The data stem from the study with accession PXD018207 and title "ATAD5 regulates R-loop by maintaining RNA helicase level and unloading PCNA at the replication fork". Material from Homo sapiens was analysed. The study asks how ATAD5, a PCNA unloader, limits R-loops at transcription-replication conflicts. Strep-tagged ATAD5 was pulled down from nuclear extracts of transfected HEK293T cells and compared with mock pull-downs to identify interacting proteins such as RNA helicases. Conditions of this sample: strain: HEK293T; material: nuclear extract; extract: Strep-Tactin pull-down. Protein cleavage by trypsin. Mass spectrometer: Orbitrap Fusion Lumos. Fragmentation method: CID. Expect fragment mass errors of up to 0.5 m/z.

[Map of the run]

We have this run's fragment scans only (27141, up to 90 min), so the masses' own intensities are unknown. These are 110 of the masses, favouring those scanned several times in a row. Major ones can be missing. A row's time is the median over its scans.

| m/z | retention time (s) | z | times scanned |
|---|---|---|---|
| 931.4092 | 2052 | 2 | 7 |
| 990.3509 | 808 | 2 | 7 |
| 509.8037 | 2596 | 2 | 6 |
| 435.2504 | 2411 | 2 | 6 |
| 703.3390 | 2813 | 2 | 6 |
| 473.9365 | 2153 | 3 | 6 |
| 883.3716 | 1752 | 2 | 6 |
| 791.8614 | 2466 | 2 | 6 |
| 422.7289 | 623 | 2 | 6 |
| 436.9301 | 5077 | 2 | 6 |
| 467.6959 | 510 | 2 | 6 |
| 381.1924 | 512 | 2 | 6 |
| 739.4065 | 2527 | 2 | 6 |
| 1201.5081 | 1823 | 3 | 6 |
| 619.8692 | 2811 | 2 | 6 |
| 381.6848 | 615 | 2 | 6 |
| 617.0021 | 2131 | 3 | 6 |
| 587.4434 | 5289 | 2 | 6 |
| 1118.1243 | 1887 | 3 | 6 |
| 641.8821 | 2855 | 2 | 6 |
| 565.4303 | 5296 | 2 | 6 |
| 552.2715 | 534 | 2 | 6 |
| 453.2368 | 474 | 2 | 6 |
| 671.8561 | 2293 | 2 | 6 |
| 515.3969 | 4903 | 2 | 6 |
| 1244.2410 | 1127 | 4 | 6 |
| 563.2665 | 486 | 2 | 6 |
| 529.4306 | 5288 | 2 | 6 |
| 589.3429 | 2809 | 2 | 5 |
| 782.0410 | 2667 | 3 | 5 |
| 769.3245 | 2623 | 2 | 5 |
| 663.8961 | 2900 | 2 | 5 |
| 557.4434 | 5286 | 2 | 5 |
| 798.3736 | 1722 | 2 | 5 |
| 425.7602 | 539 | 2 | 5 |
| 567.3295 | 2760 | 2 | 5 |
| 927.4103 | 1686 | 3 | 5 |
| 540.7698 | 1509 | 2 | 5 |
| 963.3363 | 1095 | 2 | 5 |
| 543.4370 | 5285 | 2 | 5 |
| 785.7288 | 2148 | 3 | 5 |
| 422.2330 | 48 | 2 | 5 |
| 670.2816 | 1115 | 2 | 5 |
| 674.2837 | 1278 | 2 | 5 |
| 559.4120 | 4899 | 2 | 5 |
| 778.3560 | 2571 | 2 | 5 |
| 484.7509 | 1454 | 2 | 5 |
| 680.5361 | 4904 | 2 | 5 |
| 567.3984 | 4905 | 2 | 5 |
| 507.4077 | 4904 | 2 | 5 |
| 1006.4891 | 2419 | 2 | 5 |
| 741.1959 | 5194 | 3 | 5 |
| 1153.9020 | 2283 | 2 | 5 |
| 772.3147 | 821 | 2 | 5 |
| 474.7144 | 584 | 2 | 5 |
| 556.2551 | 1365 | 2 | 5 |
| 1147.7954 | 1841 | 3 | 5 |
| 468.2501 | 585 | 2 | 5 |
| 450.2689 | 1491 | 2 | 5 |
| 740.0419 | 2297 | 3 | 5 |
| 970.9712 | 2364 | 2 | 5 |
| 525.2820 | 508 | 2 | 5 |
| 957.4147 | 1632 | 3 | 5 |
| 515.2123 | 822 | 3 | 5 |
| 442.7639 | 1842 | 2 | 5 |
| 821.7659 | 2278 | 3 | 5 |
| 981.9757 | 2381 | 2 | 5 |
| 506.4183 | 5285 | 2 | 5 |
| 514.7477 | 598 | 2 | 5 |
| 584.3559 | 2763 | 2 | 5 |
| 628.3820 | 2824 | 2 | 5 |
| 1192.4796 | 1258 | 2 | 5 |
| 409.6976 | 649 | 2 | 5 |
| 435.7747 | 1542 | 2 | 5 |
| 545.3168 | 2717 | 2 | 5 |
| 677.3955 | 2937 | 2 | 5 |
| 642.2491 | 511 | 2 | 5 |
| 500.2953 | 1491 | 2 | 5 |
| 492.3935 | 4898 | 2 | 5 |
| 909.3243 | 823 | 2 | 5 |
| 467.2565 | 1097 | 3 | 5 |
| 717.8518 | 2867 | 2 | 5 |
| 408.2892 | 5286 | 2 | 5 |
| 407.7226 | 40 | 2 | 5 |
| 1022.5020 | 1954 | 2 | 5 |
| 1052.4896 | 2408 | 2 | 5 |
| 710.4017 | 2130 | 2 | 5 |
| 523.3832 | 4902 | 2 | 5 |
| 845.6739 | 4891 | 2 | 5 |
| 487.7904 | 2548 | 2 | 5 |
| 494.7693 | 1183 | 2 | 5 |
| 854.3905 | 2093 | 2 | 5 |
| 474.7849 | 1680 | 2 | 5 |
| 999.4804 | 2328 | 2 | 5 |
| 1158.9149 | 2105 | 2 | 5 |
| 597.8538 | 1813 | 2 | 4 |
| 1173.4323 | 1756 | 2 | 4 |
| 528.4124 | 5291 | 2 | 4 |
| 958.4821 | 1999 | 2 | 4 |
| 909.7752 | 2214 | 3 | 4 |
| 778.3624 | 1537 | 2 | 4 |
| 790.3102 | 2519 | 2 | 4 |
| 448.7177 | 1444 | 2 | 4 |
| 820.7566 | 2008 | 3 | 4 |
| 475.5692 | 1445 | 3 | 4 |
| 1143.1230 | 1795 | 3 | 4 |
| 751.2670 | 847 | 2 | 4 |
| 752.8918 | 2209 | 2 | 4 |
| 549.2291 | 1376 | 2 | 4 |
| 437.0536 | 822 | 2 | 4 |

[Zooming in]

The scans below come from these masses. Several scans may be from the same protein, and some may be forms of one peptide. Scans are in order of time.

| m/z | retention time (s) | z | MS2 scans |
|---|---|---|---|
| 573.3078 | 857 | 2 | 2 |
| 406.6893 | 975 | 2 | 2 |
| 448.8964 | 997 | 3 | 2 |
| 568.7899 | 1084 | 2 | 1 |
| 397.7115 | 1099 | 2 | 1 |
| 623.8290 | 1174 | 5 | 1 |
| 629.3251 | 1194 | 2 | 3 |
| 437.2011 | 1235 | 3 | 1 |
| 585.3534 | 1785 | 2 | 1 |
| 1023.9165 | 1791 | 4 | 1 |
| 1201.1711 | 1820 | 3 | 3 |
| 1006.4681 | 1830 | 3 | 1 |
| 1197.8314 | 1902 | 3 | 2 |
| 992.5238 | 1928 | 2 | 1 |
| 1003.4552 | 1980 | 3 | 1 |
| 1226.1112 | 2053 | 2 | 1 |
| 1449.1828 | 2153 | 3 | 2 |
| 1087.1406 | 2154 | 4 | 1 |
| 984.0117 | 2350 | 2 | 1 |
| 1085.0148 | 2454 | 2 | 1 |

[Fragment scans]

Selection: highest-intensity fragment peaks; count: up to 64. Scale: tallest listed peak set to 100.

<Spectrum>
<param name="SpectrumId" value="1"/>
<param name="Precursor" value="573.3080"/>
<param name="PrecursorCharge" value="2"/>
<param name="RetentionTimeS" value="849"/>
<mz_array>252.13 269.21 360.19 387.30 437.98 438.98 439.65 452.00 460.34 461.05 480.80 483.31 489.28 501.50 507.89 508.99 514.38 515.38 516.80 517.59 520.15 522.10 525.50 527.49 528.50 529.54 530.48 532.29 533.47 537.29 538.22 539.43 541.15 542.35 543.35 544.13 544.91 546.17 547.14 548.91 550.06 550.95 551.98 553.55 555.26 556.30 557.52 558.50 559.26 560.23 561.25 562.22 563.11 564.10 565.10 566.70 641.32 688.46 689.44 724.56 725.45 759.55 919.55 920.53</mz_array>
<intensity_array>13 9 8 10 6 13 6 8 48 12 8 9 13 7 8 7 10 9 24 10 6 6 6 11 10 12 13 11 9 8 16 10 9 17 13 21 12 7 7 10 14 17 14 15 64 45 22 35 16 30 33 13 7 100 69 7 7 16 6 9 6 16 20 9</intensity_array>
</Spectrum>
Fragment ions:
- y3, 360.19
- b3, 387.30
- y8^2, 460.34
- y4, 489.28
- y9-H2O^2, 507.89
- y9^2, 516.80
- y5-H2O, 542.35
- y5, 560.23
- prec-H2O^2, 564.10
- y6, 688.46
- y6 iso1, 689.44
- y7, 759.55
- y8, 919.55
- y8 iso1, 920.53
Rank 1: ILC[+57.0215]AKAENAR [99%]
From: Keratin, type I cuticular Ha4 (KRT34, O76011) (or a close relative), a common contaminant

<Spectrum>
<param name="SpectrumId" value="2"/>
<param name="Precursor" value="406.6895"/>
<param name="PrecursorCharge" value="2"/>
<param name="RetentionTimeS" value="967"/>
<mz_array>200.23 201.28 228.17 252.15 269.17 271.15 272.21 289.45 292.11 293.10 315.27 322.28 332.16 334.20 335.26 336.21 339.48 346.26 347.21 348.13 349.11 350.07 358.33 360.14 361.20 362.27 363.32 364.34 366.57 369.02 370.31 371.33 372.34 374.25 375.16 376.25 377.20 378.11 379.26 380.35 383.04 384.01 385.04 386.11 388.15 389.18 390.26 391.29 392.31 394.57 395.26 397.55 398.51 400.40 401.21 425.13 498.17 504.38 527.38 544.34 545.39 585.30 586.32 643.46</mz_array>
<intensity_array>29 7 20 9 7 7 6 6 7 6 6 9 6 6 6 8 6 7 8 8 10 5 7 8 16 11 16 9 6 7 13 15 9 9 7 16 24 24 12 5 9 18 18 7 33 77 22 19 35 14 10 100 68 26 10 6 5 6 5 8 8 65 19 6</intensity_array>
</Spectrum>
Fragment ions: none made
Rank 1: no confident match

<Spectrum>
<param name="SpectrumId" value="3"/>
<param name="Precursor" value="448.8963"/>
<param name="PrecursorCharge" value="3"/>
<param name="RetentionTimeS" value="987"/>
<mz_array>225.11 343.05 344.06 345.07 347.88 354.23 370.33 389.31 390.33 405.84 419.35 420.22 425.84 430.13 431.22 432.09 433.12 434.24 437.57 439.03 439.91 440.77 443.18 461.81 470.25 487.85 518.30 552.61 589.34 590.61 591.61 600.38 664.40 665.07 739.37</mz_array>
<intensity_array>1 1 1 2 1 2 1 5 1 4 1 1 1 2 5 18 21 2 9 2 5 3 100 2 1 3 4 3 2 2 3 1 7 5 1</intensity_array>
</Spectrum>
Fragment ions:
- y3, 389.31
- y3 iso1, 390.33
- prec-H2O^3, 443.18
- y8^2, 487.85
- y4, 518.30
- y9^2, 552.61
Rank 1: QLERDNAELEK [99%]
From: Keratin, type I cuticular Ha4 (KRT34, O76011) (or a close relative), a common contaminant

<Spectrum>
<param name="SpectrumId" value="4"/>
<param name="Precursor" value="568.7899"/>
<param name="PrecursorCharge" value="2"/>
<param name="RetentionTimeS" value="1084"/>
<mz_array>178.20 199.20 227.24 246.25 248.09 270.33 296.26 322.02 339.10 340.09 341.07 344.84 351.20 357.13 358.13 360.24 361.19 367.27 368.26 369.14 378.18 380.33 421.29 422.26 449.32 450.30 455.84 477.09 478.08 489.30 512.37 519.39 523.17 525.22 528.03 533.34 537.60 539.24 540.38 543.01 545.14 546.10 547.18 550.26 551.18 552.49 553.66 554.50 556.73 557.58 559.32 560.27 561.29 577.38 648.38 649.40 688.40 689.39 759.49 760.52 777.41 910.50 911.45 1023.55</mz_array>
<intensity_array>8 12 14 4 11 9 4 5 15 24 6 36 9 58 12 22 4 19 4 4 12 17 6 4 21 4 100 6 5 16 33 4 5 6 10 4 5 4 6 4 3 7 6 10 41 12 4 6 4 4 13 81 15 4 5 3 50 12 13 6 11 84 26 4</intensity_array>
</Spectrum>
Compared with scan 1, this peptide measures about 9.04 Da lighter. Recurring here: that scan's y4, y6 and y7. Shifted by that mass, divided by the ion's charge: scan 1's b3 to 378.18, y8 to 910.50, y8^2 to 455.84, y9^2 to 512.37.
Fragment ions:
- a2, 199.20
- b2, 227.24
- y2, 246.25
- y6^2, 344.84
- y3 or b3-H2O, 360.24
- b3, 378.18
- y7^2 or b7-H2O^2, 380.33
- a4, 421.29
- b4, 449.32
- b4 iso1, 450.30
- y8^2, 455.84
- y4, 489.30
- y9^2, 512.37
- b5-H2O, 559.32
- b5, 577.38
- b6, 648.38
- y6, 688.40
- y6 iso1, 689.39
- y7, 759.49
- b7, 777.41
- y8, 910.50
- y8 iso1, 911.45
- y9, 1023.55
Rank 1: ILC[+47.9847]AKAENAR [90%]
From: Keratin, type I cuticular Ha4 (KRT34, O76011) (or a close relative), a common contaminant

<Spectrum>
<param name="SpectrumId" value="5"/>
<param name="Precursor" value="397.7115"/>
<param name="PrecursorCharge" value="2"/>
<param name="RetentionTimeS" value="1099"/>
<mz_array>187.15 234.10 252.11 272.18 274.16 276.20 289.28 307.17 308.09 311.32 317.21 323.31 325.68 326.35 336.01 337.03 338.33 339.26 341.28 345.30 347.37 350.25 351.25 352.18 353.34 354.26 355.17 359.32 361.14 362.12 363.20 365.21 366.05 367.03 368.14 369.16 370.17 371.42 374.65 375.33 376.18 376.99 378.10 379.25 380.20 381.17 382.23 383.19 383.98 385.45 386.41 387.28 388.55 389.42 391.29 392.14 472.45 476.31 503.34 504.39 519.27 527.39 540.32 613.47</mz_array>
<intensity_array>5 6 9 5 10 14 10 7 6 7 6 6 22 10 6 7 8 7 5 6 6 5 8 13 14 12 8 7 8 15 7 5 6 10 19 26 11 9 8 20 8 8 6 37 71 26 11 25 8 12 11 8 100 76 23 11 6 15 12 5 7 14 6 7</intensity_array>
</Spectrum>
Fragment ions:
- b3-H2O, 274.16
- y2, 276.20
- y5^2, 325.68
- y3, 375.33
- prec-H2O^2, 388.55
- y4, 503.34
- y4 iso1, 504.39
- b5, 519.27
Rank 1: GSFQVTR [75%] / other [25%]
From: Peroxisomal multifunctional enzyme type 2 (HSD17B4, P51659), if the peptide is right

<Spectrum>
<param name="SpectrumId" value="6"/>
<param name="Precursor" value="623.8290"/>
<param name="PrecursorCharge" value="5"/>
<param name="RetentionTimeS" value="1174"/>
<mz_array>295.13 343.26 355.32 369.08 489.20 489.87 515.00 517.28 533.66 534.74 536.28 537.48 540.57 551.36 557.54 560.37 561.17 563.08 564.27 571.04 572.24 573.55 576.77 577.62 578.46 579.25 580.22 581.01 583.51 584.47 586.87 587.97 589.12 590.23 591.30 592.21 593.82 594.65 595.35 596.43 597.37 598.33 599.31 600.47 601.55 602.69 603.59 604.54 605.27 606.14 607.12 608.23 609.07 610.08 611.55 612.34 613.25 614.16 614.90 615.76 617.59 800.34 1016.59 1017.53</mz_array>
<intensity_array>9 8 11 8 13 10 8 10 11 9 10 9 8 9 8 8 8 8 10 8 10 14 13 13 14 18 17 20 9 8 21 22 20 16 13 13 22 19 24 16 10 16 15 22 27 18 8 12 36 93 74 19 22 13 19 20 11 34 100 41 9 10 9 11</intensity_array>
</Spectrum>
Fragment ions: none made
Rank 1: no confident match

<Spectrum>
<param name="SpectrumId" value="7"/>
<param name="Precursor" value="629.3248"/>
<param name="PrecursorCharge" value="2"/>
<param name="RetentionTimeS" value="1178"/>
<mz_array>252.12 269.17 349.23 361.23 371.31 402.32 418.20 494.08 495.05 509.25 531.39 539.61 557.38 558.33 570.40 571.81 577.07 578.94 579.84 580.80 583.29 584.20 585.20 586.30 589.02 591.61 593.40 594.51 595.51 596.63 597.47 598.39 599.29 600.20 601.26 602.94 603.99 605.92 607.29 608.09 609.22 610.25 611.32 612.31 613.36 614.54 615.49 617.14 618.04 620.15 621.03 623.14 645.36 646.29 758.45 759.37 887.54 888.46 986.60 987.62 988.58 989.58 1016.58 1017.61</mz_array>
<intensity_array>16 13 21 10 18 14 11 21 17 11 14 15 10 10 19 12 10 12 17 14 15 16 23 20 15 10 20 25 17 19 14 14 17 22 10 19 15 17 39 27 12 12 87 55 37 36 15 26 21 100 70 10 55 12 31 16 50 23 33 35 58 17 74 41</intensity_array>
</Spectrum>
Fragment ions:
- b3, 371.31
- y3, 402.32
- prec-H2O^2, 620.15
- y5, 645.36
- y5 iso1, 646.29
- y6, 758.45
- y6 iso1, 759.37
- y7, 887.54
- y7 iso1, 888.46
- y8, 1016.58
- y8 iso1, 1017.61
Rank 1: LQQ[+0.9840]ELDQLNR [75%] / LQQELDQ[+0.9840]LNR [15%]
The fragments leave the site open.
From: Centriolin (CNTRL, Q7Z7A1)

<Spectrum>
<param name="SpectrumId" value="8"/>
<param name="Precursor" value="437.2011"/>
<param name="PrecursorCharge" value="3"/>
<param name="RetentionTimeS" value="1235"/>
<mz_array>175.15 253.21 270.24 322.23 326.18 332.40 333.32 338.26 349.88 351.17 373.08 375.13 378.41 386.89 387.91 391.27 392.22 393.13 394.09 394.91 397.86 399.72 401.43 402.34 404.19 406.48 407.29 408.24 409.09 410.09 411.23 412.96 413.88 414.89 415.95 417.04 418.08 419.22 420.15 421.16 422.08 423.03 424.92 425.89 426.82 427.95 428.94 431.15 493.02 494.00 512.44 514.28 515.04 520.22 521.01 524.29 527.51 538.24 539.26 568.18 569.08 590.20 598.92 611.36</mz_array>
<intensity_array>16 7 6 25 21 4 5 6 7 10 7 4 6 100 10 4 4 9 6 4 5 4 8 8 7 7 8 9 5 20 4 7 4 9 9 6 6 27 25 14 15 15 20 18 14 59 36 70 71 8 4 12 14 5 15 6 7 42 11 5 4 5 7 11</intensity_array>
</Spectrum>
Fragment ions:
- y1, 175.15
- b2, 270.24
- y2, 326.18
- b5^2, 386.89
- y6^2, 427.95
- prec-H2O^3, 431.15
- b7^2, 493.02
- y7^2, 521.01
- y4, 538.24
- y4 iso1, 539.26
Rank 1: IRWC[+57.0215]RPDC[+47.9847]R [90%]
From: Keratin-associated protein 1-1 (KRTAP1-1, Q07627) (or a close relative), a common contaminant

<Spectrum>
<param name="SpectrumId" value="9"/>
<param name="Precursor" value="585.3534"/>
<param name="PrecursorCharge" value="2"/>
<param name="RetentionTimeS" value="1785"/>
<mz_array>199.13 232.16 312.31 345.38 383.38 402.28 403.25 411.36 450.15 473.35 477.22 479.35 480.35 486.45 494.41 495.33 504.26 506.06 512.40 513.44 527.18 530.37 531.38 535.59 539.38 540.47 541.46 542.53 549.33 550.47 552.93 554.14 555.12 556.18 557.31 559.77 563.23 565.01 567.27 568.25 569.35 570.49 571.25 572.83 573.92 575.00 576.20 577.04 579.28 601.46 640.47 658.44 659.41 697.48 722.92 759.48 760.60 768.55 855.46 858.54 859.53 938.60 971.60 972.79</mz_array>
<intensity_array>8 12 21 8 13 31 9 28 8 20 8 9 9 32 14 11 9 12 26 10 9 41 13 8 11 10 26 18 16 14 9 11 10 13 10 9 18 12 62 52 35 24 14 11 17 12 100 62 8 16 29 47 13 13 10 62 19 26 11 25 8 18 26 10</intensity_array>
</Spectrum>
Fragment ions:
- b2, 199.13
- y2, 232.16
- b3, 312.31
- y3, 345.38
- a4, 383.38
- y4, 402.28
- y4 iso1, 403.25
- b4, 411.36
- y5, 473.35
- y11-H2O^2, 477.22
- y11^2, 486.45
- b5-H2O, 494.41
- b5, 512.40
- b5 iso1, 513.44
- y6, 530.37
- y6 iso1, 531.38
- a6, 541.46
- prec-H2O^2, 576.20
- y7, 601.46
- b7, 640.47
- y8, 658.44
- y8 iso1, 659.41
- b8, 697.48
- y9, 759.48
- y9 iso1, 760.60
- b9, 768.55
- y10, 858.54
- y10 iso1, 859.53
- b11, 938.60
- y11, 971.60
- y11 iso1, 972.79
Rank 1: VVLVTGAGAGLGR [99%]
From: Peroxisomal multifunctional enzyme type 2 (HSD17B4, P51659)

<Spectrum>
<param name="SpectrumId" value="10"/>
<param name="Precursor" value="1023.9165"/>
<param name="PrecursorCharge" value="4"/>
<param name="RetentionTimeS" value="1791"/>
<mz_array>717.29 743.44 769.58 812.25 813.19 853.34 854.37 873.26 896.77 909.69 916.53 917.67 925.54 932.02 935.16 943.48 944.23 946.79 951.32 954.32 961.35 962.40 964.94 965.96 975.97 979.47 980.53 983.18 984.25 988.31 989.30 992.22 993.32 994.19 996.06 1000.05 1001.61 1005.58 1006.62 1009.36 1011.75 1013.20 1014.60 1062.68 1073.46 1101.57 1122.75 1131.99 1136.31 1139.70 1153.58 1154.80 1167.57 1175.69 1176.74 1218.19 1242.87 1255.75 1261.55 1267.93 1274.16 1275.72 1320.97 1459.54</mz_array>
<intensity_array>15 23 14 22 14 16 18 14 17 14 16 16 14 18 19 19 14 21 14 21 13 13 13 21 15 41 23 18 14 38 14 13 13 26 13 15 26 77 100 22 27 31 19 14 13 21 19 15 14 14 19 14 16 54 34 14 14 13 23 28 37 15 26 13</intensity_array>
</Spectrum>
Fragment ions:
- y7, 853.34
- y8, 954.32
- b9, 1062.68
- b10, 1175.69
- b10 iso1, 1176.74
Rank 1: SLLESEDC[+57.0215]KLPC[+57.0215]NPC[+57.0215]ATTNASGNSC[+57.0215]GPC[+57.0215]GTSQKGC[+57.0215]C[+57.0215]N via the M+1 peak [70%] / SLLESEDC[+57.0215]KLPC[+57.0215]NPC[+57.0215]ATTN[+0.9840]ASGNSC[+57.0215]GPC[+57.0215]GTSQKGC[+57.0215]C[+57.0215]N [10%] / other [20%]
Deamidation and a 13C precursor both add about 1 Da.
From: Keratin, type I cuticular Ha4 (KRT34, O76011) (or a close relative), a common contaminant, if the peptide is right

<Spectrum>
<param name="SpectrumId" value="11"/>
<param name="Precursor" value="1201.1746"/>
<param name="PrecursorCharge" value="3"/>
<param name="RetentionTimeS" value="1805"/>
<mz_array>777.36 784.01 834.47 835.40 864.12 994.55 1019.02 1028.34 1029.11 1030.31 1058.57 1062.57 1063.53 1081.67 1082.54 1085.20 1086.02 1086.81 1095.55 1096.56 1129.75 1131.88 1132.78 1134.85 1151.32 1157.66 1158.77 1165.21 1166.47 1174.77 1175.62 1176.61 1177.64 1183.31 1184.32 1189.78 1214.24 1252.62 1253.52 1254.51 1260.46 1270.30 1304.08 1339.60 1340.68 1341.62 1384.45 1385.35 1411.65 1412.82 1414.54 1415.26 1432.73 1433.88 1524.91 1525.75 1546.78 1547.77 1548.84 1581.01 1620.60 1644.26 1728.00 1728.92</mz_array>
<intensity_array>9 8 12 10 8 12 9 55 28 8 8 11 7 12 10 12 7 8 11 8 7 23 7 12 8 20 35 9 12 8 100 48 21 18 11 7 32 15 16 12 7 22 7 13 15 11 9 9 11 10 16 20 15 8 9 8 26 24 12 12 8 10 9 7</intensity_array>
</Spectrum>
Fragment ions:
- y7, 777.36
- y8, 834.47
- y9, 994.55
- y20^2, 1028.34
- b9, 1062.57
- y10, 1081.67
- b20^2, 1131.88
- y31^3, 1134.85
- b10-H2O, 1157.66
- b10, 1175.62
- b10 iso1, 1176.61
- y23^2, 1214.24
- y12, 1253.52
- y12 iso1, 1254.51
- y13, 1340.68
- y13 iso1, 1341.62
- y14, 1411.65
- y14 iso1, 1412.82
- b12, 1432.73
- b12 iso1, 1433.88
- b13, 1546.78
- b13 iso1, 1547.77
- b30^2, 1620.60
Rank 1: SLLESEDC[+57.0215]KLPC[+57.0215]NPC[+57.0215]ATTNASGN[+0.9840]SC[+57.0215]GPC[+57.0215]GTSQK [45%] / SLLESEDC[+57.0215]KLPC[+57.0215]NPC[+57.0215]ATTN[+0.9840]ASGNSC[+57.0215]GPC[+57.0215]GTSQK [35%] / SLLESEDC[+57.0215]KLPC[+57.0215]N[+0.9840]PC[+57.0215]ATTNASGNSC[+57.0215]GPC[+57.0215]GTSQK [5%] / SLLESEDC[+57.0215]KLPC[+57.0215]NPC[+57.0215]ATTNASGNSC[+57.0215]GPC[+57.0215]GTSQK via the M+1 peak [5%]
From: Keratin, type I cuticular Ha4 (KRT34, O76011) (or a close relative), a common contaminant

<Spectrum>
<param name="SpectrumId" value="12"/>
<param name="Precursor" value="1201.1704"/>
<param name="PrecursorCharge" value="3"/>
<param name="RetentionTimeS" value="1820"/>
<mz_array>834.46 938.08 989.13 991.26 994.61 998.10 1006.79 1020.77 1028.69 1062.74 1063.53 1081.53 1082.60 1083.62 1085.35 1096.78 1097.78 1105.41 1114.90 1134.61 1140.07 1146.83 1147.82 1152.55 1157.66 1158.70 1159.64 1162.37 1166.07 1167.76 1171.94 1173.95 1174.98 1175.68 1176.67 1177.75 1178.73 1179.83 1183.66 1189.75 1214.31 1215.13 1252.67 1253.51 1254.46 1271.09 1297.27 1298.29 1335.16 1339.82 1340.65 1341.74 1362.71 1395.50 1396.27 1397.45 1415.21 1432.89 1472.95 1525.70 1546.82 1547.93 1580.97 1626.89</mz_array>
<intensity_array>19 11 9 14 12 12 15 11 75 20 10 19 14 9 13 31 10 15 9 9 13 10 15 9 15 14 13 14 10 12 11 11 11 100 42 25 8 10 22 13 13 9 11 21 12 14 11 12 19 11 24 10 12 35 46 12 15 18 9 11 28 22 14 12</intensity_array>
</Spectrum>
Fragment ions:
- y8, 834.46
- b16^2, 938.08
- y9, 994.61
- y20^2, 1028.69
- y10, 1081.53
- y10 iso1, 1082.60
- b10-H2O, 1157.66
- b10, 1175.68
- b10 iso1, 1176.67
- y23^2, 1214.31
- y12, 1253.51
- y12 iso1, 1254.46
- y13, 1340.65
- y13 iso1, 1341.74
- y15, 1525.70
- b13, 1546.82
- b13 iso1, 1547.93
- y16 or b14-NH3, 1626.89
Rank 1: SLLESEDC[+57.0215]KLPC[+57.0215]NPC[+57.0215]ATTNASGN[+0.9840]SC[+57.0215]GPC[+57.0215]GTSQK [80%] / SLLESEDC[+57.0215]KLPC[+57.0215]NPC[+57.0215]ATTN[+0.9840]ASGNSC[+57.0215]GPC[+57.0215]GTSQK [5%] / other [15%]
The fragments leave the site open.
From: Keratin, type I cuticular Ha4 (KRT34, O76011) (or a close relative), a common contaminant

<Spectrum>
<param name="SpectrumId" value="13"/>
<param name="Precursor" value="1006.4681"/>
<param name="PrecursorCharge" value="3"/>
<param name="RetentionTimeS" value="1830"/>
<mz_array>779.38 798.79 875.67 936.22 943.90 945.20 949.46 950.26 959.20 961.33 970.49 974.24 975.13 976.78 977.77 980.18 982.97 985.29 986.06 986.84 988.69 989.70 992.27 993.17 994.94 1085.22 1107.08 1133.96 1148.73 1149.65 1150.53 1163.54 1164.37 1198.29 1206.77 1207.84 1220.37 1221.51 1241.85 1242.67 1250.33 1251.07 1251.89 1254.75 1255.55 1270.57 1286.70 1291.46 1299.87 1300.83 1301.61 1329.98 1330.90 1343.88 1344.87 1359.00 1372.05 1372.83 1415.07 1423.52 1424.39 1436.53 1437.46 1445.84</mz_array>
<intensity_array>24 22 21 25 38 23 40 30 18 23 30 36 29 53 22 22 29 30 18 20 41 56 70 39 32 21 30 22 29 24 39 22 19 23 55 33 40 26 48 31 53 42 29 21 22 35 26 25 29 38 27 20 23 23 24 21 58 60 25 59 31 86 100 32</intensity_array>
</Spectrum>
Fragment ions:
- y7, 779.38
- y24^3 or b17-H2O^2, 949.46
- b9, 992.27
- b9 iso1, 993.17
- b10, 1148.73
- b10 iso1, 1149.65
- y19^2, 1150.53
- b20^2, 1163.54
- y20^2, 1206.77
- b21^2, 1220.37
- y21^2, 1250.33
- y11, 1270.57
- y22^2, 1299.87
- b23^2, 1343.88
- b12, 1344.87
- b24^2, 1372.05
- y24^2, 1423.52
- b25^2, 1436.53
Rank 1: TASC[+57.0215]VSLLC[+57.0215]RPVC[+57.0215]SRPAC[+57.0215]YSLC[+57.0215]SGQK [99%]
From: Keratin-associated protein 10-10 (KRTAP10-10, P60014) (or a close relative), a common contaminant

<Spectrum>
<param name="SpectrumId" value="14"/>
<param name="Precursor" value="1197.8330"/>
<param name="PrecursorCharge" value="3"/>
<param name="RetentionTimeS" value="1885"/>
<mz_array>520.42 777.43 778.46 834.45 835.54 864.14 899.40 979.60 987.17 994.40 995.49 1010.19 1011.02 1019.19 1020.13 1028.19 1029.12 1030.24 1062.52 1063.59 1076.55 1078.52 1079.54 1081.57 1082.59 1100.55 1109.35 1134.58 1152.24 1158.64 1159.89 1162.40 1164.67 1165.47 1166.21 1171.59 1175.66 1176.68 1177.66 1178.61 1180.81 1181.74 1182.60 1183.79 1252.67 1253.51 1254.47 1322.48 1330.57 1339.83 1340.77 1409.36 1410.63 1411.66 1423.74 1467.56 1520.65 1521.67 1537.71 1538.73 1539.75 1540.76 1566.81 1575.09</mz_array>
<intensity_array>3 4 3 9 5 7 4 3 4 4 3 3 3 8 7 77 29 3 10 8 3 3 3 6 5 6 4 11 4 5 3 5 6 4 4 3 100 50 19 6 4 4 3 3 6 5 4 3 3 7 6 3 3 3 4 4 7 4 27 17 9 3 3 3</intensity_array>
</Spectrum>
Fragment ions:
- y5, 520.42
- y7, 777.43
- y8, 834.45
- y8 iso1, 835.54
- y17^2, 864.14
- y18^2, 899.40
- y19^2, 979.60
- y9, 994.40
- y20^2, 1028.19
- b9, 1062.52
- b9 iso1, 1063.59
- y10, 1081.57
- b10-NH3, 1158.64
- b10, 1175.66
- b10 iso1, 1176.68
- y12, 1252.67
- y12 iso1, 1253.51
- y14, 1410.63
- y14 iso1, 1411.66
- b12, 1423.74
- b13, 1537.71
- b13 iso1, 1538.73
Rank 1: SLLESEDC[+57.0215]KLPC[+47.9847]NPC[+57.0215]ATTNASGNSC[+57.0215]GPC[+57.0215]GTSQK [85%] / other [15%]
From: Keratin, type I cuticular Ha4 (KRT34, O76011) (or a close relative), a common contaminant

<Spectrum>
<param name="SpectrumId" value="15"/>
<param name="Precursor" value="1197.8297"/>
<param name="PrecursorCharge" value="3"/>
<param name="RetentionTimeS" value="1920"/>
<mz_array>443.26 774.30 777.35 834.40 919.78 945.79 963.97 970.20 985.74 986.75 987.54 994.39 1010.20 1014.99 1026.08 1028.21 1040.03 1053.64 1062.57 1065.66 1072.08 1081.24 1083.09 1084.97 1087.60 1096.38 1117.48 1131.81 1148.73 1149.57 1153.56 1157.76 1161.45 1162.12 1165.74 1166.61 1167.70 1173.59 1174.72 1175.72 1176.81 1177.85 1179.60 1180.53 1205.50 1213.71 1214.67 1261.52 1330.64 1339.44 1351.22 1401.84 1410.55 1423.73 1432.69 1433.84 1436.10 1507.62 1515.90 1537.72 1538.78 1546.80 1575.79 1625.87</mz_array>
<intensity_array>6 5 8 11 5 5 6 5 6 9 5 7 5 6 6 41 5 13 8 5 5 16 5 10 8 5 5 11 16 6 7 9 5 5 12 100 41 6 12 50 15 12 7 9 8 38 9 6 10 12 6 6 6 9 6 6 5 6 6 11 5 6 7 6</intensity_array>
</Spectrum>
Fragment ions:
- b4, 443.26
- b7, 774.30
- y7, 777.35
- y8, 834.40
- y9, 994.39
- y20^2, 1028.21
- b9, 1053.64
- y10, 1081.24
- y21^2, 1084.97
- b10-H2O, 1148.73
- b10, 1166.61
- b10 iso1, 1167.70
- y23^2, 1213.71
- y13, 1339.44
- y14, 1410.55
- b12, 1423.73
- y15-NH3, 1507.62
- b13, 1537.72
- b13 iso1, 1538.78
- y16, 1625.87
Rank 1: SLLESEDC[+47.9847]KLPC[+57.0215]NPC[+57.0215]ATTNASGNSC[+57.0215]GPC[+57.0215]GTSQK [35%] / other [65%]
From: Keratin, type I cuticular Ha4 (KRT34, O76011) (or a close relative), a common contaminant, if the peptide is right

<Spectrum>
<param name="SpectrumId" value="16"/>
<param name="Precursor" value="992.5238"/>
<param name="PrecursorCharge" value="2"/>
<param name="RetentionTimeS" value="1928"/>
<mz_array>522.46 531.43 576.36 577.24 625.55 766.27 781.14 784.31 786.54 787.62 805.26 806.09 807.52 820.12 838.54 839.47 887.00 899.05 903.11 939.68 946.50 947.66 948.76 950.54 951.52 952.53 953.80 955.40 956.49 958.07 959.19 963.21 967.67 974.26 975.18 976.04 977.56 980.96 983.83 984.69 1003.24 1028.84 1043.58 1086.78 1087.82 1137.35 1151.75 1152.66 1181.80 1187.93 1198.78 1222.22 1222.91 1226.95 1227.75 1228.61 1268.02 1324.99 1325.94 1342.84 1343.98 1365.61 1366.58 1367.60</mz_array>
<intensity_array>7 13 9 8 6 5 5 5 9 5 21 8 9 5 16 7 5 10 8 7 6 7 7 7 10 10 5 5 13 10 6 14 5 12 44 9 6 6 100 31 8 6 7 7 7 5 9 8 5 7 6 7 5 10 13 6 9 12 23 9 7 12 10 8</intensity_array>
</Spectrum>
Fragment ions:
- y6, 786.54
- y6 iso1, 787.62
- y13^2, 807.52
- b8, 956.49
- prec-H2O^2, 983.83
- y8, 1028.84
- b10, 1198.78
- y11, 1342.84
- y11 iso1, 1343.98
Rank 1: QLERDNAELEKLIQER [90%]
From: Keratin, type I cuticular Ha4 (KRT34, O76011) (or a close relative), a common contaminant

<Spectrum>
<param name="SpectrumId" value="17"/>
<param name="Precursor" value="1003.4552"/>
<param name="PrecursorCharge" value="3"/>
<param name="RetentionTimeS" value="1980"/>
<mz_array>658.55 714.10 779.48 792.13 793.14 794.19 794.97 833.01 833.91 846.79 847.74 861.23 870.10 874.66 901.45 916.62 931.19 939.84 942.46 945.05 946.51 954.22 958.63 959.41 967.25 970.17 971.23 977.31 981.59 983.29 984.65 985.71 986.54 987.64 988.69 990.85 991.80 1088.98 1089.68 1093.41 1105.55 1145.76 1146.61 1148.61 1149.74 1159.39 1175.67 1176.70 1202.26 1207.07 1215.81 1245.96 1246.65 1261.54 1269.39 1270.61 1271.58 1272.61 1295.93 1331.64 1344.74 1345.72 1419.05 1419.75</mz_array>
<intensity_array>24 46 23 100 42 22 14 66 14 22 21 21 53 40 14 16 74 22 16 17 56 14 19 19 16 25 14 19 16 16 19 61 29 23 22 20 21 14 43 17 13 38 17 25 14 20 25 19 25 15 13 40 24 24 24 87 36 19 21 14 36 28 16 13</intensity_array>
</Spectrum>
Compared with scan 13, the neutral mass is about 9.04 Da lighter. Shared peaks include that scan's b10, b12, y7 and y11. Shifted by that mass, divided by the ion's charge: that scan's b20^2 to 1159.39, b21^2 to 1215.81, y19^2 to 1145.76, y20^2 to 1202.26, y21^2 to 1245.96.
Fragment ions:
- y12^2, 714.10
- y7, 779.48
- b14^2, 792.13
- y14^2, 833.01
- b15^2, 870.10
- y16^2, 931.19
- y8, 942.46
- y24^3, 946.51
- b17^2, 954.22
- y18^2, 1088.98
- y19^2, 1145.76
- b10, 1148.61
- b10 iso1, 1149.74
- b20^2, 1159.39
- y20^2, 1202.26
- b21^2, 1215.81
- y21^2, 1245.96
- y11, 1270.61
- y11 iso1, 1271.58
- b12, 1344.74
- b12 iso1, 1345.72
- y24^2, 1419.05
Rank 1: TASC[+57.0215]VSLLC[+57.0215]RPVC[+47.9847]SRPAC[+57.0215]YSLC[+57.0215]SGQK [85%] / other [15%]
From: Keratin-associated protein 10-10 (KRTAP10-10, P60014) (or a close relative), a common contaminant

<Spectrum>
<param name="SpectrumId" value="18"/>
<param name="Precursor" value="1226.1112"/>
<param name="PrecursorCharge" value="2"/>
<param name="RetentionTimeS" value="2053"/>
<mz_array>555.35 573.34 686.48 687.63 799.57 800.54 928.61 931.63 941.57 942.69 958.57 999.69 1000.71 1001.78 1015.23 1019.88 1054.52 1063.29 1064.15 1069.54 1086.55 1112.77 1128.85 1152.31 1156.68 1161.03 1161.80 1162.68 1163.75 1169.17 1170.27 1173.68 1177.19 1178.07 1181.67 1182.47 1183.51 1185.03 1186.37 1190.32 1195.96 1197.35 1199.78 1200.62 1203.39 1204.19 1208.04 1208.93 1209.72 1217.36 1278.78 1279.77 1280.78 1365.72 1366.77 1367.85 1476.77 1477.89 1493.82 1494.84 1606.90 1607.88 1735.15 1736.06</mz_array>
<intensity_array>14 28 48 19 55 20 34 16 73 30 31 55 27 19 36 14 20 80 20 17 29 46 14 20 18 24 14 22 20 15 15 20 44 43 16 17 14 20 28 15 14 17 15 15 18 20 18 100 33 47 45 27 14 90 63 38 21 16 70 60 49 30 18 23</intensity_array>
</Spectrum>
Fragment ions:
- y4-H2O, 555.35
- y4, 573.34
- y5, 686.48
- y5 iso1, 687.63
- y6, 799.57
- y6 iso1, 800.54
- y7, 928.61
- b9-NH3, 941.57
- b9-NH3 iso1, 942.69
- b9, 958.57
- y8, 999.69
- y8 iso1, 1000.71
- y18^2, 1063.29
- b10-NH3, 1069.54
- b10, 1086.55
- y19^2, 1112.77
- b11-NH3, 1156.68
- b11, 1173.68
- prec-H2O^2, 1217.36
- y10, 1278.78
- y10 iso1, 1279.77
- y11, 1365.72
- y11 iso1, 1366.77
- y12-NH3, 1476.77
- y12-NH3 iso1, 1477.89
- y12, 1493.82
- y12 iso1, 1494.84
- y13, 1606.90
- y13 iso1, 1607.88
Rank 1: QVVSSSEQLQSC[+47.9847]QAEIIELRR [85%] / other [15%]
From: Keratin, type I cuticular Ha4 (KRT34, O76011) (or a close relative), a common contaminant

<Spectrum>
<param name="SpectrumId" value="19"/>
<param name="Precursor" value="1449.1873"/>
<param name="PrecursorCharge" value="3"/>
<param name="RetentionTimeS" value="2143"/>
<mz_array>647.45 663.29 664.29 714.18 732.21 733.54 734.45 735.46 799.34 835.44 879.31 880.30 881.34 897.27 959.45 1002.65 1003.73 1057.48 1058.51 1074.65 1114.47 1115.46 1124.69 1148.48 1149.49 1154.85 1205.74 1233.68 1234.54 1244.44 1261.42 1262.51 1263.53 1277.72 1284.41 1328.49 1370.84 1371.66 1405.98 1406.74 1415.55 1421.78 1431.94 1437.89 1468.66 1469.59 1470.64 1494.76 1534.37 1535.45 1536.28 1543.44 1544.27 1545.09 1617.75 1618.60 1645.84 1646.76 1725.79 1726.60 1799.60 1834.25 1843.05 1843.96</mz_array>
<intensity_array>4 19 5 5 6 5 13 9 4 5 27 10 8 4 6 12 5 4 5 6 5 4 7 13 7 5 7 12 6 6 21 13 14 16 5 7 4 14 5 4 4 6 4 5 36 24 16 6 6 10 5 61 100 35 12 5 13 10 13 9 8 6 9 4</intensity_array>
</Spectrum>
Fragment ions:
- y5, 647.45
- b5, 663.29
- b5 iso1, 664.29
- y6, 734.45
- y7, 835.44
- b7-H2O or y14^2, 879.31
- y16^2, 1002.65
- b8, 1057.48
- y18^2, 1074.65
- b9, 1114.47
- b9 iso1, 1115.46
- y21^2, 1233.68
- b10-NH3, 1244.44
- b10, 1261.42
- b10 iso1, 1262.51
- y10, 1284.41
- y11, 1371.66
- y12, 1468.66
- y12 iso1, 1469.59
- y26^2, 1494.76
- y27^2, 1543.44
Rank 1: [+42.0106]-AC[+57.0215]C[+57.0215]QTSFC[+57.0215]GFPSC[+57.0215]STSGTC[+57.0215]GSSC[+57.0215]C[+57.0215]QPSC[+57.0215]C[+57.0215]ETSSC[+57.0215]QPR [99%]
From: Keratin-associated protein 1-1 (KRTAP1-1, Q07627) (or a close relative), a common contaminant

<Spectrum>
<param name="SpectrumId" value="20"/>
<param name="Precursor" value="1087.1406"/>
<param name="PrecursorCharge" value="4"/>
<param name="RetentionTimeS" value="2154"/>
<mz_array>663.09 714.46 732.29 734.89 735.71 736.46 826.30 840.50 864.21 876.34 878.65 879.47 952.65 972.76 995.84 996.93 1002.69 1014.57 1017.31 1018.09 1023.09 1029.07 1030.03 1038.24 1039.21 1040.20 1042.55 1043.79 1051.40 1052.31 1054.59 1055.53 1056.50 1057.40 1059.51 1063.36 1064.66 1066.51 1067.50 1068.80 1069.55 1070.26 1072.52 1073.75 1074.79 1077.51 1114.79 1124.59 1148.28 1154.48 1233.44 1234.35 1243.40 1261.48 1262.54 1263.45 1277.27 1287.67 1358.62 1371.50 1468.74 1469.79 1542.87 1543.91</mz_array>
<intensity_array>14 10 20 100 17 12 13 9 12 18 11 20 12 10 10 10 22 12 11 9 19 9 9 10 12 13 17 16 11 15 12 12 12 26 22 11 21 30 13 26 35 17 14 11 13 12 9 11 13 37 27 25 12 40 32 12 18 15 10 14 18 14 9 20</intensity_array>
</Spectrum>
The same neutral mass as scan 19, in a different charge state and at about the same time. Recurring here: scan 19's b8, b10, y11 and y12.
Fragment ions:
- b6-H2O, 732.29
- y12^2, 734.89
- b8, 1057.40
- y9, 1124.59
- y19^2, 1154.48
- y21^2 or a10, 1233.44
- b10-H2O, 1243.40
- b10, 1261.48
- b10 iso1, 1262.54
- y22^2, 1277.27
- b11, 1358.62
- y11, 1371.50
- y12, 1468.74
- y12 iso1, 1469.79
Rank 1: [+42.0106]-AC[+57.0215]C[+57.0215]QTSFC[+57.0215]GFPSC[+57.0215]STSGTC[+57.0215]GSSC[+57.0215]C[+57.0215]QPSC[+57.0215]C[+57.0215]ETSSC[+57.0215]QPR [90%]
From: Keratin-associated protein 1-1 (KRTAP1-1, Q07627) (or a close relative), a common contaminant

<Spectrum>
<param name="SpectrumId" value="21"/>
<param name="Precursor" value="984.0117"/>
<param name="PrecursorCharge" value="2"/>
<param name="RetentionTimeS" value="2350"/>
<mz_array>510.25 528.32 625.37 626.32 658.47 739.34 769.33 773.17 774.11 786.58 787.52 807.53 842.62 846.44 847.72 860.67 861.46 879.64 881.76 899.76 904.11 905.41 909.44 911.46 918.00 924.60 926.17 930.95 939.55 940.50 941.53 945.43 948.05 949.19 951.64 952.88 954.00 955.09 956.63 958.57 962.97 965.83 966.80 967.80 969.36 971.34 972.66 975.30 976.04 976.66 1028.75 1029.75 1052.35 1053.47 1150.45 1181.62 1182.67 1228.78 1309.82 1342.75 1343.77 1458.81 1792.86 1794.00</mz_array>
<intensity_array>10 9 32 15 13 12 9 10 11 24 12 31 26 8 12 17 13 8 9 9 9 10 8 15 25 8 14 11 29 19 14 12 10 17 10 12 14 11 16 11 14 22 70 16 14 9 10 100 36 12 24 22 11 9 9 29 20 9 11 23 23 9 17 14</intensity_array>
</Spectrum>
Relative to scan 16, this peptide measures about 17.02 Da lighter. The peaks in common include scan 16's y6, y8, y11 and y13^2. Moved by the same mass: scan 16's b8 to 939.55, b10 to 1181.62.
Fragment ions:
- b4, 510.25
- y4-NH3, 528.32
- b5, 625.37
- b5 iso1, 626.32
- y5, 658.47
- b6, 739.34
- y6, 786.58
- y6 iso1, 787.52
- y13^2, 807.53
- b8, 939.55
- b8 iso1, 940.50
- prec-H2O^2, 975.30
- y8, 1028.75
- b10, 1181.62
- b10 iso1, 1182.67
- y10, 1228.78
- b11, 1309.82
- y11, 1342.75
- y11 iso1, 1343.77
- b15, 1792.86
- b15 iso1, 1794.00
Rank 1: [-17.0265]-QLERDNAELEKLIQER [99%]
From: Keratin, type I cuticular Ha4 (KRT34, O76011) (or a close relative), a common contaminant

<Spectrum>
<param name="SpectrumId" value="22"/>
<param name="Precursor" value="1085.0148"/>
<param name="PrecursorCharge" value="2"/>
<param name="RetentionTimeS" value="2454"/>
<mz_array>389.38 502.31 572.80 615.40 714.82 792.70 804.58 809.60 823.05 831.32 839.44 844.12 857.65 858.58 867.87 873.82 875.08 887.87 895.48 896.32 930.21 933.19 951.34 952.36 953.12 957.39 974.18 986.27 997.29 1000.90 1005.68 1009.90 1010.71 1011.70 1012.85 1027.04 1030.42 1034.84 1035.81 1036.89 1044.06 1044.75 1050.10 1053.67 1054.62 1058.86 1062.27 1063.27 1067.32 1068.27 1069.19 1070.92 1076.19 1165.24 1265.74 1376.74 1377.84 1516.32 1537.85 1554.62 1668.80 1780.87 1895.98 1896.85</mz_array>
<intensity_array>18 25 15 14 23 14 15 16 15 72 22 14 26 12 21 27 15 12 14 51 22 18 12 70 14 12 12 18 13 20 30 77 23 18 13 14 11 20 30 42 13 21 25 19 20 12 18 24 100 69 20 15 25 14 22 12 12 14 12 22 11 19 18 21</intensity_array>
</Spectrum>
Fragment ions:
- y3, 389.38
- y4, 502.31
- y5, 615.40
- y13^2, 831.32
- y14^2, 895.48
- y15^2, 952.36
- y8, 1005.68
- y16^2, 1009.90
- prec-H2O^2, 1076.19
- y11, 1376.74
- y11 iso1, 1377.84
- b12-NH3, 1537.85
- b12, 1554.62
- b14, 1780.87
- b15, 1895.98
- b15 iso1, 1896.85
Rank 1: C[+47.9847]DLERQNQEYQVLLDVR [90%]
From: Keratin, type I cuticular Ha4 (KRT34, O76011) (or a close relative), a common contaminant

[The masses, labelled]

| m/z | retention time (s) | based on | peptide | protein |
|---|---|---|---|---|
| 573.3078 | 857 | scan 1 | ILC[+57.0215]AKAENAR | KRT34 (or a close relative), a contaminant |
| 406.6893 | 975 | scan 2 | unknown | - |
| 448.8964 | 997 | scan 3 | QLERDNAELEK | KRT34 (or a close relative), a contaminant |
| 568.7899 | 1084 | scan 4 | ILC[+47.9847]AKAENAR | KRT34 (or a close relative), a contaminant |
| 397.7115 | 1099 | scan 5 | GSFQVTR (uncertain) | HSD17B4, if the peptide is right |
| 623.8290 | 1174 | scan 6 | unknown | - |
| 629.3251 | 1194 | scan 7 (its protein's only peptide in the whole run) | LQQ[+0.9840]ELDQLNR (site uncertain) | CNTRL (rests on one peptide) |
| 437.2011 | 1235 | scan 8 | IRWC[+57.0215]RPDC[+47.9847]R | KRTAP1-1 (or a close relative), a contaminant |
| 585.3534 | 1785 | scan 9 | VVLVTGAGAGLGR | HSD17B4 |
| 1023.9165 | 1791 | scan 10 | SLLESEDC[+57.0215]KLPC[+57.0215]NPC[+57.0215]ATTNASGNSC[+57.0215]GPC[+57.0215]GTSQKGC[+57.0215]C[+57.0215]N via the M+1 peak (uncertain) | KRT34 (or a close relative), a contaminant, if the peptide is right |
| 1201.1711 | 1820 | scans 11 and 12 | SLLESEDC[+57.0215]KLPC[+57.0215]NPC[+57.0215]ATTNASGN[+0.9840]SC[+57.0215]GPC[+57.0215]GTSQK (site uncertain) | KRT34 (or a close relative), a contaminant |
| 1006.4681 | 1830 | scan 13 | TASC[+57.0215]VSLLC[+57.0215]RPVC[+57.0215]SRPAC[+57.0215]YSLC[+57.0215]SGQK | KRTAP10-10 (or a close relative), a contaminant |
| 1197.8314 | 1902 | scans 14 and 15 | SLLESEDC[+57.0215]KLPC[+47.9847]NPC[+57.0215]ATTNASGNSC[+57.0215]GPC[+57.0215]GTSQK | KRT34 (or a close relative), a contaminant |
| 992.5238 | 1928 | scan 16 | QLERDNAELEKLIQER | KRT34 (or a close relative), a contaminant |
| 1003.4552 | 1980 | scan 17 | TASC[+57.0215]VSLLC[+57.0215]RPVC[+47.9847]SRPAC[+57.0215]YSLC[+57.0215]SGQK | KRTAP10-10 (or a close relative), a contaminant |
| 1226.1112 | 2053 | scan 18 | QVVSSSEQLQSC[+47.9847]QAEIIELRR | KRT34 (or a close relative), a contaminant |
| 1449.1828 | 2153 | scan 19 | [+42.0106]-AC[+57.0215]C[+57.0215]QTSFC[+57.0215]GFPSC[+57.0215]STSGTC[+57.0215]GSSC[+57.0215]C[+57.0215]QPSC[+57.0215]C[+57.0215]ETSSC[+57.0215]QPR | KRTAP1-1 (or a close relative), a contaminant |
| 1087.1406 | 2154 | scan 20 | [+42.0106]-AC[+57.0215]C[+57.0215]QTSFC[+57.0215]GFPSC[+57.0215]STSGTC[+57.0215]GSSC[+57.0215]C[+57.0215]QPSC[+57.0215]C[+57.0215]ETSSC[+57.0215]QPR | KRTAP1-1 (or a close relative), a contaminant |
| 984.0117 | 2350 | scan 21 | [-17.0265]-QLERDNAELEKLIQER | KRT34 (or a close relative), a contaminant |
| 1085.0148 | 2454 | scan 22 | C[+47.9847]DLERQNQEYQVLLDVR | KRT34 (or a close relative), a contaminant |

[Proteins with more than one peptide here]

- Scans 1, 3, 4, 11, 12, 14, 16, 18, 21 and 22: 6 peptides of Keratin, type I cuticular Ha4 (KRT34, O76011), a common contaminant. These scans cover residues 76-91, 117-126, 257-277, 330-346 and 358-390 of its 394 residues. 1 of the peptides could also come from a close relative. Scans 10 and 15 may belong here too.
- Scans 8, 19 and 20: 2 peptides of Keratin-associated protein 1-1 (KRTAP1-1, Q07627), a common contaminant. These scans cover residues 2-38 and 116-124 of its 177 residues. 1 of the peptides could also come from a close relative.